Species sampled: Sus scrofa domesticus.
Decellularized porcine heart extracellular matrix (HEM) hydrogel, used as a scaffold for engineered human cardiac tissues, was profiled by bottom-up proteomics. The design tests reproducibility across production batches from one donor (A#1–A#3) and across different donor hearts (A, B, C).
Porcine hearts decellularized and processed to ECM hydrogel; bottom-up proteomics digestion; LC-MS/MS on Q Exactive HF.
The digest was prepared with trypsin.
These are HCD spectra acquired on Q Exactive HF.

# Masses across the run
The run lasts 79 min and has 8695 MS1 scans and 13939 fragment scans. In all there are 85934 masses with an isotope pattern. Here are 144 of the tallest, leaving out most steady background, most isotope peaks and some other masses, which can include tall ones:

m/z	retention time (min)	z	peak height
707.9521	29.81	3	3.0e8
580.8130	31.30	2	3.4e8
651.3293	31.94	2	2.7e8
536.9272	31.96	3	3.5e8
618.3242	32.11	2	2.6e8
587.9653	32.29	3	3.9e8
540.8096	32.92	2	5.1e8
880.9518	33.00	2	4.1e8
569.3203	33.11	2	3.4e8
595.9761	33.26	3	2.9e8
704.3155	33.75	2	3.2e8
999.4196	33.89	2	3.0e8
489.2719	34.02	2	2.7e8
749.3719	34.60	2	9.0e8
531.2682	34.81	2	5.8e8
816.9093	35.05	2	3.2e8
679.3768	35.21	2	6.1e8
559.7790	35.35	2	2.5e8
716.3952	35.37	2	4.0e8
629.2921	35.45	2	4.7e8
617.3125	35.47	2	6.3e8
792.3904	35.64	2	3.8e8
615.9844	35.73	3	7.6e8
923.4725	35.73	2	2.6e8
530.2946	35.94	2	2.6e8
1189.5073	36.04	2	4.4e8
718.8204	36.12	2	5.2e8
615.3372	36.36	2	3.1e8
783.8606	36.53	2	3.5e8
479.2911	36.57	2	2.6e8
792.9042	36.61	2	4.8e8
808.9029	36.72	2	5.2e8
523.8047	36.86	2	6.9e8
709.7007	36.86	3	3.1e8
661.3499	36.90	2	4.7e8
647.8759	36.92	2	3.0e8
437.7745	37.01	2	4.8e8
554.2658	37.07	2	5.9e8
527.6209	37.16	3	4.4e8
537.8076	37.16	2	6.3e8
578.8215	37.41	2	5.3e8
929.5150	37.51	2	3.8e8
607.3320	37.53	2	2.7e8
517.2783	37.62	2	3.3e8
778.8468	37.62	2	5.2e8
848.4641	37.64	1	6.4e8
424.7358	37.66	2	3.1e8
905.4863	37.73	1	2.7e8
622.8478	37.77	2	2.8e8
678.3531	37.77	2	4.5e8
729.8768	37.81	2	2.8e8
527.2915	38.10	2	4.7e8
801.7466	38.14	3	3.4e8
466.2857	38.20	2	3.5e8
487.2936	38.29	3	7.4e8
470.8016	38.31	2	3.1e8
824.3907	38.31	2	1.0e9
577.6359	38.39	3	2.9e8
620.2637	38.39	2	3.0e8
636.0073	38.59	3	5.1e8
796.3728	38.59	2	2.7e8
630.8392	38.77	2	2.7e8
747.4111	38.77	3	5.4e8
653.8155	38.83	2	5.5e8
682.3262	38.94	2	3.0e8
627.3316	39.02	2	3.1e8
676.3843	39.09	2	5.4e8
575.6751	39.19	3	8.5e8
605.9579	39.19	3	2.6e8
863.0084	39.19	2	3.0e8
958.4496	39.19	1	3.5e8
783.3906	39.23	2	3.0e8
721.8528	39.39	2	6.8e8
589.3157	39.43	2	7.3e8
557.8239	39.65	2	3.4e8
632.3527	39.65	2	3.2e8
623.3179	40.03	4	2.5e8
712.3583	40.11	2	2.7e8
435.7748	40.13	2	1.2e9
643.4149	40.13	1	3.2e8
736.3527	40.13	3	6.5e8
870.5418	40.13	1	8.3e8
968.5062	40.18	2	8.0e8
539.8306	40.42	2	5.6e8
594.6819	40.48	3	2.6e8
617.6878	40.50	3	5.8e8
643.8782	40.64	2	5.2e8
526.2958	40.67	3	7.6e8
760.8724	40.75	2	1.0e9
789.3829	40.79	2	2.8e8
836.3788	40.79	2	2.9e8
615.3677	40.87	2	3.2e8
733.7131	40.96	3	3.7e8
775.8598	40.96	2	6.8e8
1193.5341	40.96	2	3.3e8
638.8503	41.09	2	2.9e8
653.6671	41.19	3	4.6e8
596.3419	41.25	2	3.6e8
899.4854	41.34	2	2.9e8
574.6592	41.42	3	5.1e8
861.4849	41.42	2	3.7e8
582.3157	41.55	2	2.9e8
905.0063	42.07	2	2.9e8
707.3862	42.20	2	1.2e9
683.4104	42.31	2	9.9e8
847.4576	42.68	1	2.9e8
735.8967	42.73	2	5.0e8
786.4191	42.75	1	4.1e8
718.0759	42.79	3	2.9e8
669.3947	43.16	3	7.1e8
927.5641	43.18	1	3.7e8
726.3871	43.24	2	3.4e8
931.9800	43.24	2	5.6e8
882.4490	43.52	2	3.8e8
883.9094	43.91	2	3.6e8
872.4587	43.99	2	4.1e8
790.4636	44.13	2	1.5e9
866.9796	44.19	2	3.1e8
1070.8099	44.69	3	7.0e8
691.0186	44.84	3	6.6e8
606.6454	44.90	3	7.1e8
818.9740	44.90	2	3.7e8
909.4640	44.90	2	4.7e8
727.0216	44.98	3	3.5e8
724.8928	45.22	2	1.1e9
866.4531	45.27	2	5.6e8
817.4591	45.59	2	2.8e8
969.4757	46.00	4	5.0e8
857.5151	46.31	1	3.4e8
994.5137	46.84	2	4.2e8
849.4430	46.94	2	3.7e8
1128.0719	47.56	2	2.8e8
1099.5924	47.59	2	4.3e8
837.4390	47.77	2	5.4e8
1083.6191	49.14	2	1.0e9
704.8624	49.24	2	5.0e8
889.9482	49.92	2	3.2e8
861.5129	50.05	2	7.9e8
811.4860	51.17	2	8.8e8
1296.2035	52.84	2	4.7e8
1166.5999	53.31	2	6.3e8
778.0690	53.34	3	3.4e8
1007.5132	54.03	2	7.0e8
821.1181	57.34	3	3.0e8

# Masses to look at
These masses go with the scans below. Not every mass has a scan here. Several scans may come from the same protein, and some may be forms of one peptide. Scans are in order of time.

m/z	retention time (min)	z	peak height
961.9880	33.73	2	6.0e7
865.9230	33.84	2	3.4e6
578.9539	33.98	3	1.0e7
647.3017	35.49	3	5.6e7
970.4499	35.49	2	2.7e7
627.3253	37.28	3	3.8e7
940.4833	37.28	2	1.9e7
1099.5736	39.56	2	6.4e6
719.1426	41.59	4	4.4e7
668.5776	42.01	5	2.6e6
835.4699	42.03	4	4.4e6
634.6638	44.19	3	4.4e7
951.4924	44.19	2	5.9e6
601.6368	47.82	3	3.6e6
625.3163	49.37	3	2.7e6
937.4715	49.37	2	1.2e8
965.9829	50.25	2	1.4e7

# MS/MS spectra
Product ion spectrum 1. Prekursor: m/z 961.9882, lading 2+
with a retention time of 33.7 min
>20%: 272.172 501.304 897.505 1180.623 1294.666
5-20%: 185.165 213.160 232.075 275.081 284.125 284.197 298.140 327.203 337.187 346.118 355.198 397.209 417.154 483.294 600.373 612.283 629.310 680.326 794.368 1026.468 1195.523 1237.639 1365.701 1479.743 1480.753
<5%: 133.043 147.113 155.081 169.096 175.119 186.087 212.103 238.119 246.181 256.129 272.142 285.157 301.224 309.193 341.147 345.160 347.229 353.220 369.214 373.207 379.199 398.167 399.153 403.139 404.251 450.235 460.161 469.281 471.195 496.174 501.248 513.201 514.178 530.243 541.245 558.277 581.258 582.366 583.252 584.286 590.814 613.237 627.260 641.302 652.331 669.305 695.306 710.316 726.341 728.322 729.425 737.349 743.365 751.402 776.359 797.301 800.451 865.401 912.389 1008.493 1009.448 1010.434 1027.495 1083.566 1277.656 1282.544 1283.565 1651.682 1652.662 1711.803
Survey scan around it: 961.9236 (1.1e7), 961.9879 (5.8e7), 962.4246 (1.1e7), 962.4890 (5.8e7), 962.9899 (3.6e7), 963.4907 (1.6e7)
Fragment annotation:
147.113 y1 +K
246.181 y2 +V
347.229 y3 +T
404.251 y4 +G
501.304 y5 +P
600.373 y6 +V
800.451 y8 +AE
897.505 y9 +P
1083.566 y11 +GE
1180.623 y12 +P
590.814 y12++
1237.639 y13 +G
1294.666 y14 +G
1365.701 y15 +A
1479.743 y16 +N
213.160 b2 +VL
284.197 b3 +A
629.310 b6 +C(cam)NA
1026.468 b11
483.294 y5-H2O
582.366 y6-H2O
541.245 b5-NH3
612.283 b6-NH3
669.305 b7-NH3
1009.448 b11-NH3
185.165 a2
155.081 int. GP
169.096 int. PA
186.087 int. NA
212.103 int. GGP
232.075 int. AC(cam)
238.119 int. PGT-H2O
256.129 int. PGT
275.081 int. C(cam)N
284.125 int. PGE
298.140 int. EPA
341.147 int. GPGE
345.160 int. LAC(cam)
346.118 int. AC(cam)N
355.198 int. VPGT
397.209 int. PAEV
403.139 int. C(cam)NAG
417.154 int. AC(cam)NA
581.258 int. PGEPAE
133.043 imm. C(cam)
1480.753 y16 iso1
Likeliest peptide: VLAC(cam)NAGGPGEPAEVPGTVK
Certainty: 99%
Source protein: Titin (A0A8D0P1X1)

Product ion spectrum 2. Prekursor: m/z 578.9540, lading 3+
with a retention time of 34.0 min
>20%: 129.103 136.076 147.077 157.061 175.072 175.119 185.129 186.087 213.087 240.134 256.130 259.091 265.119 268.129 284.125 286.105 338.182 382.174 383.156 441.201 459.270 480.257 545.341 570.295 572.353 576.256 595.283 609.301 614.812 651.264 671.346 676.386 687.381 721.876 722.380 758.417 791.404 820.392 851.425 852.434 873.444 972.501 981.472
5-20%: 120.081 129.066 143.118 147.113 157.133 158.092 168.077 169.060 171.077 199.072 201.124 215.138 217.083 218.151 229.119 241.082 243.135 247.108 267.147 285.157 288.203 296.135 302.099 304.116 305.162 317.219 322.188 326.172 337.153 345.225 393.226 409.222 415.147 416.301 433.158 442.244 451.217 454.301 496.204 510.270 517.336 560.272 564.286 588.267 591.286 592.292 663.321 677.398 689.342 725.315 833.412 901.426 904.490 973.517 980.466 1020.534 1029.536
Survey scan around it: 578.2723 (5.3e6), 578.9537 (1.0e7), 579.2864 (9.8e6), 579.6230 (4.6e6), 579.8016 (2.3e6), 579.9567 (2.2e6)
Fragment annotation:
175.119 y1 +R
338.182 y2 +Y
595.283 y5 +GAE
820.392 y7 +PQ
564.286 y9++ +H(cam)L
614.812 y10++ +T
671.346 y11++ +L
721.876 y12++ +T
158.092 y1-NH3
265.119 a2
136.076 imm. Y
Likeliest peptide: EYTLTH(cam)LPQGAEYR
Certainty: 40%
Source protein: Titin (A0A8D0P1X1), if the peptide is right

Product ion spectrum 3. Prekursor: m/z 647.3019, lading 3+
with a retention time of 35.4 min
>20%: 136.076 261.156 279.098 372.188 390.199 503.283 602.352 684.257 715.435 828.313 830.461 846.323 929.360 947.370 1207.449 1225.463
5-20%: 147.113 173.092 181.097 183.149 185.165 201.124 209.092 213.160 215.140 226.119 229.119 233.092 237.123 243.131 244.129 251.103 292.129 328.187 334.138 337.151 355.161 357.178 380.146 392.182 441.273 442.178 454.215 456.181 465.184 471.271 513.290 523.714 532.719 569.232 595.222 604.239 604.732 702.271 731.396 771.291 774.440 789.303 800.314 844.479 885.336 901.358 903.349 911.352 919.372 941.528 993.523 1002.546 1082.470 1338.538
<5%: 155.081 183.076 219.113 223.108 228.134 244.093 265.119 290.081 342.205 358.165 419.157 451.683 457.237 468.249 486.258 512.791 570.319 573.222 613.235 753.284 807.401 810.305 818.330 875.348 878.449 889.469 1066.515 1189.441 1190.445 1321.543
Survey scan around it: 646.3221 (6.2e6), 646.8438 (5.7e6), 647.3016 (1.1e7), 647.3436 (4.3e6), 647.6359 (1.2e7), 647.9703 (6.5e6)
Fragment annotation:
147.113 y1 +K
261.156 y2 +N
390.199 y3 +E
503.283 y4 +L
602.352 y5 +V
715.435 y6 +L
830.461 y7 +D
993.523 y8 +Y
702.271 b6
789.303 b7 +S
846.323 b8 +G
947.370 b9 +T
1225.463 b11 +YD
613.235 b11++
1338.538 b12 +L
244.129 y2-NH3
372.188 y3-H2O
486.258 y4-NH3
183.076 b2-H2O
569.232 b5-H2O
684.257 b6-H2O
771.291 b7-H2O
828.313 b8-H2O
929.360 b9-H2O
465.184 b9-H2O++
1207.449 b11-H2O
173.092 a2
818.330 a8
919.372 a9
185.165 int. LV-CO
201.124 int. DL-CO
213.160 int. LV
229.119 int. DL
237.123 int. TY-CO
244.093 int. EN
251.103 int. YD-CO
265.119 int. TY
279.098 int. YD
328.187 int. DLV
342.205 int. VLE
357.178 int. LEN
380.146 int. TYD
392.182 int. YDL
441.273 int. DLVL
136.076 imm. Y
Likeliest peptide: EADRDDSGTYDLVLENK
Certainty: 99%
Source protein: Titin (A0A8D0P1X1)

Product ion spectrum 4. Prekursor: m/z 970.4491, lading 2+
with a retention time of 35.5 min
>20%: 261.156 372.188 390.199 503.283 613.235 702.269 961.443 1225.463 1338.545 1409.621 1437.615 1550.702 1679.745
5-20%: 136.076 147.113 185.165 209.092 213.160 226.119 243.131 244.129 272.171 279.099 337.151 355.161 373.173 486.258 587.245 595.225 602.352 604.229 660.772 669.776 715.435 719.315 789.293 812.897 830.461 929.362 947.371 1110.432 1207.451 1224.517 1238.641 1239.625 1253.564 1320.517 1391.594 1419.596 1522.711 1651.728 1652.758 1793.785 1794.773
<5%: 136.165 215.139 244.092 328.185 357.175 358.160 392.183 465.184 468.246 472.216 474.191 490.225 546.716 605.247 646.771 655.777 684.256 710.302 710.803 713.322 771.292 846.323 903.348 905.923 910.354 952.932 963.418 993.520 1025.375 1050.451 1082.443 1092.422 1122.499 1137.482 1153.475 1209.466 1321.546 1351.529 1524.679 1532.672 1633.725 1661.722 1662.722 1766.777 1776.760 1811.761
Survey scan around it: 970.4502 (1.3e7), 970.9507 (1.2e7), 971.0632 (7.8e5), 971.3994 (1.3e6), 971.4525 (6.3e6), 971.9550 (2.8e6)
Same neutral mass as scan 3, at another charge and at about the same time. Shared peaks include that scan's y1, y2, y3, y4, y5, y6, y7 and y8.
Fragment annotation:
147.113 y1 +K
261.156 y2 +N
390.199 y3 +E
503.283 y4 +L
602.352 y5 +V
715.435 y6 +L
830.461 y7 +D
993.520 y8 +Y
812.897 y14++
905.923 y16++ +AD
472.216 b4
587.245 b5 +D
702.269 b6 +D
846.323 b8 +SG
947.371 b9 +T
474.191 b9++
1110.432 b10 +Y
1225.463 b11 +D
613.235 b11++
1338.545 b12 +L
669.776 b12++
1437.615 b13 +V
719.315 b13++
1550.702 b14 +L
1679.745 b15 +E
1793.785 b16 +N
244.129 y2-NH3
372.188 y3-H2O
373.173 y3-NH3
486.258 y4-NH3
684.256 b6-H2O
771.292 b7-H2O
929.362 b9-H2O
465.184 b9-H2O++
1092.422 b10-H2O
546.716 b10-H2O++
1207.451 b11-H2O
604.229 b11-H2O++
660.772 b12-H2O++
1419.596 b13-H2O
710.302 b13-H2O++
710.803 b13-NH3++
1661.722 b15-H2O
1662.722 b15-NH3
1776.760 b16-NH3
1082.443 a10
1409.621 a13
1522.711 a14
961.443 p-H2O++
185.165 int. LV-CO
213.160 int. LV
244.092 int. EN
279.099 int. YD
328.185 int. DLV
357.175 int. LEN
392.183 int. YDL
136.076 imm. Y
1794.773 b16 iso1
Likeliest peptide: EADRDDSGTYDLVLENK
Certainty: 99%
Source protein: Titin (A0A8D0P1X1)

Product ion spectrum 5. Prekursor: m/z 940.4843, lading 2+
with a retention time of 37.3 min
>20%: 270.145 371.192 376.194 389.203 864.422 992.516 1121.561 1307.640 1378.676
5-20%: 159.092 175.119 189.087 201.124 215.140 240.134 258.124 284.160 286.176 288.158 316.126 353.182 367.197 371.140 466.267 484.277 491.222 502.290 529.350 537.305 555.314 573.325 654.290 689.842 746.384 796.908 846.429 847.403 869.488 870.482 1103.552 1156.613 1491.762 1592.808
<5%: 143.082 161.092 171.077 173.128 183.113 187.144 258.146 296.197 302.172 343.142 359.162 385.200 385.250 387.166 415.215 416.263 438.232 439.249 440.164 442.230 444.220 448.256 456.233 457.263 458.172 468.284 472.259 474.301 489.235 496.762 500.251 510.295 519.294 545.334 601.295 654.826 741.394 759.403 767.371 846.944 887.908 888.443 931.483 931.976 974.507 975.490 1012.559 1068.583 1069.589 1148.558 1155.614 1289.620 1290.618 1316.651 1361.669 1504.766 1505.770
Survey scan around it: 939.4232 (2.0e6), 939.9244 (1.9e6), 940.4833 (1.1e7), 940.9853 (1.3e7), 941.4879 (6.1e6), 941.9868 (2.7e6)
Fragment annotation:
175.119 y1 +R
376.194 y4 +GGS
491.222 y5 +D
654.290 y6 +Y
767.371 y7 +L
864.422 y8 +P
992.516 y9 +K
496.762 y9++
1121.561 y10 +E
1307.640 y11 +W
1378.676 y12 +A
689.842 y12++
1491.762 y13 +L
746.384 y13++
1592.808 y14 +T
796.908 y14++
189.087 b2 +ST
288.158 b3 +V
389.203 b4 +T
502.290 b5 +L
573.325 b6 +A
759.403 b7 +W
888.443 b8 +E
1504.766 b13
847.403 y8-NH3
974.507 y9-H2O
975.490 y9-NH3
1103.552 y10-H2O
1289.620 y11-H2O
1290.618 y11-NH3
171.077 b2-H2O
270.145 b3-H2O
371.192 b4-H2O
484.277 b5-H2O
555.314 b6-H2O
741.394 b7-H2O
161.092 a2
545.334 a6
931.483 p-H2O++
931.976 p-NH3++
173.128 int. TV-CO
183.113 int. TV-H2O
187.144 int. TL-CO
201.124 int. TV
215.140 int. TL
240.134 int. EK-H2O
258.124 int. AW
258.146 int. EK
284.160 int. TVT-H2O
286.176 int. TLA
302.172 int. TVT
387.166 int. AWE
468.284 int. EKPL
472.259 int. TLAW
489.235 int. PLYD
500.251 int. LAWE
159.092 imm. W
1505.770 b13 iso1
Likeliest peptide: STVTLAWEKPLYDGGSR
Certainty: 99%
Source protein: Titin (A0A8D0P1X1)

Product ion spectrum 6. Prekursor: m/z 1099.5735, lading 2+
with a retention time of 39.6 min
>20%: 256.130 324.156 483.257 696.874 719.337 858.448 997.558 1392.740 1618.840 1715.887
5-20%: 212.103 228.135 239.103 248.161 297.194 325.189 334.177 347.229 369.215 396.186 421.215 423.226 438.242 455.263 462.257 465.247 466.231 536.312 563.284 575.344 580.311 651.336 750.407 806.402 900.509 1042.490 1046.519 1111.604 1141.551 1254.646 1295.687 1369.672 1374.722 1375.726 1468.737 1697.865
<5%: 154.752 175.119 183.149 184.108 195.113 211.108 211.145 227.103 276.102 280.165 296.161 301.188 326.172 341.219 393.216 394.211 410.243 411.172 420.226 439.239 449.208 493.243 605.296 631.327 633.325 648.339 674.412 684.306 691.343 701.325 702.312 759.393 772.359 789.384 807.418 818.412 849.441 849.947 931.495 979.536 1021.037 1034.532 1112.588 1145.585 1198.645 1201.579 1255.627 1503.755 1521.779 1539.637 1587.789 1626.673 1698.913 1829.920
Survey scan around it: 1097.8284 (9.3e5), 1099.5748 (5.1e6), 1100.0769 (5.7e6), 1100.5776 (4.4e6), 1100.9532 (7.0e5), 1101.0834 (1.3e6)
Fragment annotation: none
Likeliest peptide: none found

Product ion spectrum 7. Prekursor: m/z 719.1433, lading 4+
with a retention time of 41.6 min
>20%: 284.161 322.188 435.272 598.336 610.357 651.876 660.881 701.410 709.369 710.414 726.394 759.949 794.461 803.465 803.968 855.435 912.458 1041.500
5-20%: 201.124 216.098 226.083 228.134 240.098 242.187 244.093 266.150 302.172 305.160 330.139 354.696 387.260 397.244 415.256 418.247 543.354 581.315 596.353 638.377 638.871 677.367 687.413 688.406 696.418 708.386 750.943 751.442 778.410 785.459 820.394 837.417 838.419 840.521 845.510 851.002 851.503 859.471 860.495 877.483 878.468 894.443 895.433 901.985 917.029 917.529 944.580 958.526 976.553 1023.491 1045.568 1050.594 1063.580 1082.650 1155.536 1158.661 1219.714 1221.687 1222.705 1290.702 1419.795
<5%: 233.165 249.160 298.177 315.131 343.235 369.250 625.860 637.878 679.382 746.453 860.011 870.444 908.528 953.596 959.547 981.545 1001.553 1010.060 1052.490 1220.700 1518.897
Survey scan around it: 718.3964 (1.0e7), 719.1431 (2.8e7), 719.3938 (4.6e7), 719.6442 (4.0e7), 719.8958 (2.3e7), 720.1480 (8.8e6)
Fragment annotation:
322.188 y2 +FR
435.272 y3 +L
598.336 y4 +Y
726.394 y5 +Q
855.435 y6 +E
912.458 y7 +G
1041.500 y8 +E
1155.536 y9 +N
201.124 b2 +VT
302.172 b3 +T
415.256 b4 +L
543.354 b5 +K
840.521 b8 +PTV
953.596 b9 +L
1082.650 b10 +E
1219.714 b11 +H
610.357 b11++
660.881 b12++ +T
710.414 b13++ +V
1518.897 b14 +V
759.949 b14++
803.465 b15++ +S
860.011 b16++ +L
917.029 b17++ +N
981.545 b18++ +E
1010.060 b19++ +G
305.160 y2-NH3
418.247 y3-NH3
581.315 y4-NH3
709.369 y5-NH3
894.443 y7-H2O
895.433 y7-NH3
1023.491 y8-H2O
284.161 b3-H2O
397.244 b4-H2O
651.876 b12-H2O++
701.410 b13-H2O++
750.943 b14-H2O++
751.442 b14-NH3++
794.461 b15-H2O++
851.002 b16-H2O++
1001.553 b19-NH3++
387.260 a4
958.526 p+++
216.098 int. NE-CO
226.083 int. NE-H2O
228.134 int. LN
242.187 int. LK
244.093 int. NE
298.177 int. PTV
315.131 int. GEQ
343.235 int. TLK
677.367 int. PTVLEH
803.968 b15++ iso1
851.503 b16-H2O++ iso1
917.529 b17++ iso1
Likeliest peptide: VTTLKPTVLEHTVVSLNEGEQYLFR
Certainty: 99%
Source protein: Titin (A0A8D0P1X1)

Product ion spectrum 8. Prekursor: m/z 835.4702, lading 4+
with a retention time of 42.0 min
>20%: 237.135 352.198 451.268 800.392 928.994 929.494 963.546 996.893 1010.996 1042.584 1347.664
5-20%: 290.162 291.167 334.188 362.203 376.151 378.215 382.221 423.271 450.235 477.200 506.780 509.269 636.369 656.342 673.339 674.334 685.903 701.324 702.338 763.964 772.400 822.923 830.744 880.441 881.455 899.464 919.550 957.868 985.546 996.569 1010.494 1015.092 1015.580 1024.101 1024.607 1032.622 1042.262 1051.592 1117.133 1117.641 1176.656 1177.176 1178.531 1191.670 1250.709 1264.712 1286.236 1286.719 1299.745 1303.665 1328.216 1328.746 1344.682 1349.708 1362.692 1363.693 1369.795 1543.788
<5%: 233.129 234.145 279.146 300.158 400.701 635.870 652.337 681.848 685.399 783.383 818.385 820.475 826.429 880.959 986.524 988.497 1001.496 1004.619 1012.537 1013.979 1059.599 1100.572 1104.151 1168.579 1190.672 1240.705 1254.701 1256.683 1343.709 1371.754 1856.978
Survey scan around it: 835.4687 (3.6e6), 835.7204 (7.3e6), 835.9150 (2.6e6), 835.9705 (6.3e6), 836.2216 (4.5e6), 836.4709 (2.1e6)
Fragment annotation:
234.145 y2 +SK
291.167 y3 +G
362.203 y4 +A
509.269 y5 +F
656.342 y6 +F
1168.579 y11
1362.692 y13 +PP
681.848 y13++
1856.978 y18
928.994 y18++
985.546 y19++ +I
963.546 y28+++
996.569 y29+++ +V
1042.262 y30+++ +H
352.198 b3 +TIH
451.268 b4 +V
635.870 b12++
1369.795 b13 +V
685.399 b13++
1344.682 y13-H2O
673.339 y13-NH3++
334.188 b3-H2O
1240.705 b25-NH3++
423.271 a4
382.221 int. PAGR
636.369 b12++ iso1
685.903 b13++ iso1
929.494 y18++ iso1
1363.693 y13 iso1
Likeliest peptide: TIHVPAGRPVELVIPIAGRPPPAASWFFAGSK
Certainty: 90%
Source protein: Titin (A0A8D0P1X1)

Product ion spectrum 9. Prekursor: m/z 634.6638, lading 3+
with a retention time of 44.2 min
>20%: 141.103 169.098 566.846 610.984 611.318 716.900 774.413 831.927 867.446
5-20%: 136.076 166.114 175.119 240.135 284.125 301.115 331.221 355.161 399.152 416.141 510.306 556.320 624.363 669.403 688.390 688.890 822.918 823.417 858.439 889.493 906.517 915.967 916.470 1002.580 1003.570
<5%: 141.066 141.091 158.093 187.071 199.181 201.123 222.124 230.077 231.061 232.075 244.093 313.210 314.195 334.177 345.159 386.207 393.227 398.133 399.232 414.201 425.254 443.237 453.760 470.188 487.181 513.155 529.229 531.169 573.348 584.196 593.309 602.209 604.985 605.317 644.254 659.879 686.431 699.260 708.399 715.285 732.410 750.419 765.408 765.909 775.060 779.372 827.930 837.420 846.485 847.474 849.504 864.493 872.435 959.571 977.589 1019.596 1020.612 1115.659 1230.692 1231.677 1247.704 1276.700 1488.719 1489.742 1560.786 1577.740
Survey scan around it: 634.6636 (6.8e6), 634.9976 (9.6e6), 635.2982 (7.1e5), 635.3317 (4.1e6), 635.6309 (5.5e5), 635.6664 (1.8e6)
Fragment annotation:
175.119 y1 +R
331.221 y2 +R
166.114 y2++
573.348 y4 +LE
686.431 y5 +I
425.254 y6++ +Y
906.517 y7 +G
453.760 y7++
1019.596 y8 +L
510.306 y8++
566.846 y9++ +I
1247.704 y10 +D
624.363 y10++
659.879 y11++ +A
688.390 y12++ +G
716.900 y13++ +G
774.413 y14++ +D
831.927 y15++ +D
867.446 y16++ +A
915.967 y17++ +P
610.984 y17+++
169.098 b2 +AP
240.135 b3 +A
355.161 b4 +D
470.188 b5 +D
158.093 y1-NH3
313.210 y2-H2O
314.195 y2-NH3
443.237 y3-NH3
556.320 y4-NH3
669.403 y5-NH3
889.493 y7-NH3
1002.580 y8-NH3
1115.659 y9-NH3
1230.692 y10-NH3
765.408 y14-H2O++
822.918 y15-H2O++
823.417 y15-NH3++
858.439 y16-H2O++
222.124 b3-H2O
141.103 a2
187.071 int. AD
230.077 int. DGG
231.061 int. DD
244.093 int. GAD
284.125 int. PAD
301.115 int. DGGA
334.177 int. LGY
399.152 int. PADD
399.232 int. LER
136.076 imm. Y
611.318 y17+++ iso1
688.890 y12++ iso1
916.470 y17++ iso1
Likeliest peptide: APADDGGADILGYILERR
Certainty: 99%
Source protein: Titin (A0A8D0P1X1)

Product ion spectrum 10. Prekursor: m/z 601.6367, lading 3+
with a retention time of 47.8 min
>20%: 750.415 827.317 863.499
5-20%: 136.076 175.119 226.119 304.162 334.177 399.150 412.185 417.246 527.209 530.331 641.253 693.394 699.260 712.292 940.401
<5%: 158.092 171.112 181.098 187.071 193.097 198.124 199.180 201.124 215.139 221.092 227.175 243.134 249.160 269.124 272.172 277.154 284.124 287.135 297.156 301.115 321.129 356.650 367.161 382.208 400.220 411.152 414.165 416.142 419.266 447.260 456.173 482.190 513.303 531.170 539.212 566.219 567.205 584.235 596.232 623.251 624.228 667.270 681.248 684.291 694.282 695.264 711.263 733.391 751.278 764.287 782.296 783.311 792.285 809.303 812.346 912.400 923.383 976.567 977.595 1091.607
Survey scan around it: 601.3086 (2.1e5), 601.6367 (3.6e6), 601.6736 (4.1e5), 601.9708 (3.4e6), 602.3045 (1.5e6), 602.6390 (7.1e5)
Fragment annotation:
175.119 y1 +R
304.162 y2 +E
417.246 y3 +L
530.331 y4 +I
693.394 y5 +Y
750.415 y6 +G
863.499 y7 +L
1091.607 y9 +DI
226.119 b2 +(cam)-AP
297.156 b3 +A
412.185 b4 +D
527.209 b5 +D
584.235 b6 +G
641.253 b7 +G
712.292 b8 +A
827.317 b9 +D
940.401 b10 +I
158.092 y1-NH3
287.135 y2-NH3
400.220 y3-NH3
513.303 y4-NH3
733.391 y6-NH3
566.219 b6-H2O
694.282 b8-H2O
809.303 b9-H2O
198.124 a2
684.291 a8
171.112 int. LG
187.071 int. AD
193.097 int. GY-CO
199.180 int. IL-CO
215.139 int. LE-CO
221.092 int. GY
227.175 int. IL
243.134 int. LE
249.160 int. YI-CO
277.154 int. YI
284.124 int. PAD
301.115 int. DGGA
334.177 int. LGY
399.150 int. PADD
447.260 int. ILGY
456.173 int. PADDG
136.076 imm. Y
Likeliest peptide: (cam)-APADDGGADILGYILER
Certainty: 70%
Source protein: Titin (A0A8D0P1X1), if the peptide is right

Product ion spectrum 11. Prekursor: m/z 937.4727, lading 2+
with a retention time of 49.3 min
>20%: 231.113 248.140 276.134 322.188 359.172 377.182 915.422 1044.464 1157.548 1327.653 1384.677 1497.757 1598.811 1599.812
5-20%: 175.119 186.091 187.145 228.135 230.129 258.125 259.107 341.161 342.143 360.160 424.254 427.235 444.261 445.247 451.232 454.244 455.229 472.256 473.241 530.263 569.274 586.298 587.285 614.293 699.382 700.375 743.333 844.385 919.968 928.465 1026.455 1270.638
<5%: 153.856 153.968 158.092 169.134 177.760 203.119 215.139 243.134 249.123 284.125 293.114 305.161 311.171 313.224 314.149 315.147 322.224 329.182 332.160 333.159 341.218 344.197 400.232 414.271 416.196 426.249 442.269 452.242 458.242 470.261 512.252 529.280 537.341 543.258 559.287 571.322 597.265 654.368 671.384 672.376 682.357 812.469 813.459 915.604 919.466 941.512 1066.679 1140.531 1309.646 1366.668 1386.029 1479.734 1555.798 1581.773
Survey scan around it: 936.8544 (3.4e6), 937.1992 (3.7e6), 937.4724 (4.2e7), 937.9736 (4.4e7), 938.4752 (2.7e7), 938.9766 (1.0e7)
Fragment annotation:
175.119 y1 +R
322.188 y2 +F
451.232 y3 +E
614.293 y4 +Y
743.333 y5 +E
844.385 y6 +T
915.422 y7 +A
1044.464 y8 +E
1157.548 y9 +L
1270.638 y10 +L
1327.653 y11 +G
1384.677 y12 +G
1497.757 y13 +I
1598.811 y14 +T
276.134 b2 +QF
377.182 b3 +T
158.092 y1-NH3
305.161 y2-NH3
597.265 y4-NH3
1026.455 y8-H2O
1140.531 y9-NH3
1309.646 y11-H2O
1366.668 y12-H2O
1581.773 y14-NH3
258.125 b2-H2O
259.107 b2-NH3
359.172 b3-H2O
360.160 b3-NH3
472.256 b4-H2O
473.241 b4-NH3
529.280 b5-H2O
530.263 b5-NH3
586.298 b6-H2O
587.285 b6-NH3
699.382 b7-H2O
812.469 b8-H2O
813.459 b8-NH3
941.512 b9-H2O
248.140 a2
928.465 p-H2O++
187.145 int. TI-CO
215.139 int. TI
228.135 int. IGG
231.113 int. FT-H2O
243.134 int. LE
249.123 int. FT
293.114 int. EY
329.182 int. TIGG
341.218 int. IGGL
1599.812 y14 iso1
Likeliest peptide: QFTIGGLLEATEYEFR
Certainty: 99%
Source protein: Titin (A0A8D0P1X1)

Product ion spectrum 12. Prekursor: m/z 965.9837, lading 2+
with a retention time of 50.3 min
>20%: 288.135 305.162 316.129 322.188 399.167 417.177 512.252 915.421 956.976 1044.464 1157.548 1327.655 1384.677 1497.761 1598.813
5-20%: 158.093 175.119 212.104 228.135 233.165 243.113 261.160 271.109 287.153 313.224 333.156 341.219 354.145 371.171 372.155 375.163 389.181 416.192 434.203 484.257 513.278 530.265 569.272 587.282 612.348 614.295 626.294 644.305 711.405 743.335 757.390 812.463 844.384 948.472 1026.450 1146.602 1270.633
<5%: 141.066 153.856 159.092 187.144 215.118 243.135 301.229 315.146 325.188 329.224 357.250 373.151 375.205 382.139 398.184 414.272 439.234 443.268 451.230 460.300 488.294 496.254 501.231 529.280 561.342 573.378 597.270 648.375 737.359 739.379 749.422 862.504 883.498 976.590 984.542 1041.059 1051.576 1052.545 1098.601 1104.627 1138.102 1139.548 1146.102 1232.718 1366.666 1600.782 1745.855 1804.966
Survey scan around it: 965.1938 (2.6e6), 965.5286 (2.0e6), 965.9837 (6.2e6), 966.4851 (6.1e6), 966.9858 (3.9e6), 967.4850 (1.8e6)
Fragment annotation: none
Likeliest peptide: unknown

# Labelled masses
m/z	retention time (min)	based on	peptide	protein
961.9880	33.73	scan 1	VLAC(cam)NAGGPGEPAEVPGTVK	Titin (A0A8D0P1X1)
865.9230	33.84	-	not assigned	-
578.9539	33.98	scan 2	EYTLTH(cam)LPQGAEYR (only a guess)	Titin (A0A8D0P1X1), if the peptide is right
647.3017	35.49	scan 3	EADRDDSGTYDLVLENK	Titin (A0A8D0P1X1)
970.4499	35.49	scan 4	EADRDDSGTYDLVLENK	Titin (A0A8D0P1X1)
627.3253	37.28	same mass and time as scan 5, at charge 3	STVTLAWEKPLYDGGSR	Titin (A0A8D0P1X1)
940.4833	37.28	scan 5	STVTLAWEKPLYDGGSR	Titin (A0A8D0P1X1)
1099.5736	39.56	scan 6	not assigned	-
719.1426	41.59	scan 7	VTTLKPTVLEHTVVSLNEGEQYLFR	Titin (A0A8D0P1X1)
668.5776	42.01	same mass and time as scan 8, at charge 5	TIHVPAGRPVELVIPIAGRPPPAASWFFAGSK	Titin (A0A8D0P1X1)
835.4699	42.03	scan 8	TIHVPAGRPVELVIPIAGRPPPAASWFFAGSK	Titin (A0A8D0P1X1)
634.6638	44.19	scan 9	APADDGGADILGYILERR	Titin (A0A8D0P1X1)
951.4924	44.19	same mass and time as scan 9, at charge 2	APADDGGADILGYILERR	Titin (A0A8D0P1X1)
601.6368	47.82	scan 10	(cam)-APADDGGADILGYILER (uncertain)	Titin (A0A8D0P1X1), if the peptide is right
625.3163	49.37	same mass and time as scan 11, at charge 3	QFTIGGLLEATEYEFR	Titin (A0A8D0P1X1)
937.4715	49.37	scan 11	QFTIGGLLEATEYEFR	Titin (A0A8D0P1X1)
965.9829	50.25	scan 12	not assigned	-

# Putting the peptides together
- Scans 1, 3, 4, 5, 7, 8, 9 and 11: 7 peptides of Titin (A0A8D0P1X1). These scans cover residues 23257-23273, 23292-23316, 23355-23386, 23715-23734, 23804-23820, 23859-23876 and 24097-24112 of its 27034 residues. Scans 2 and 10 may belong here too.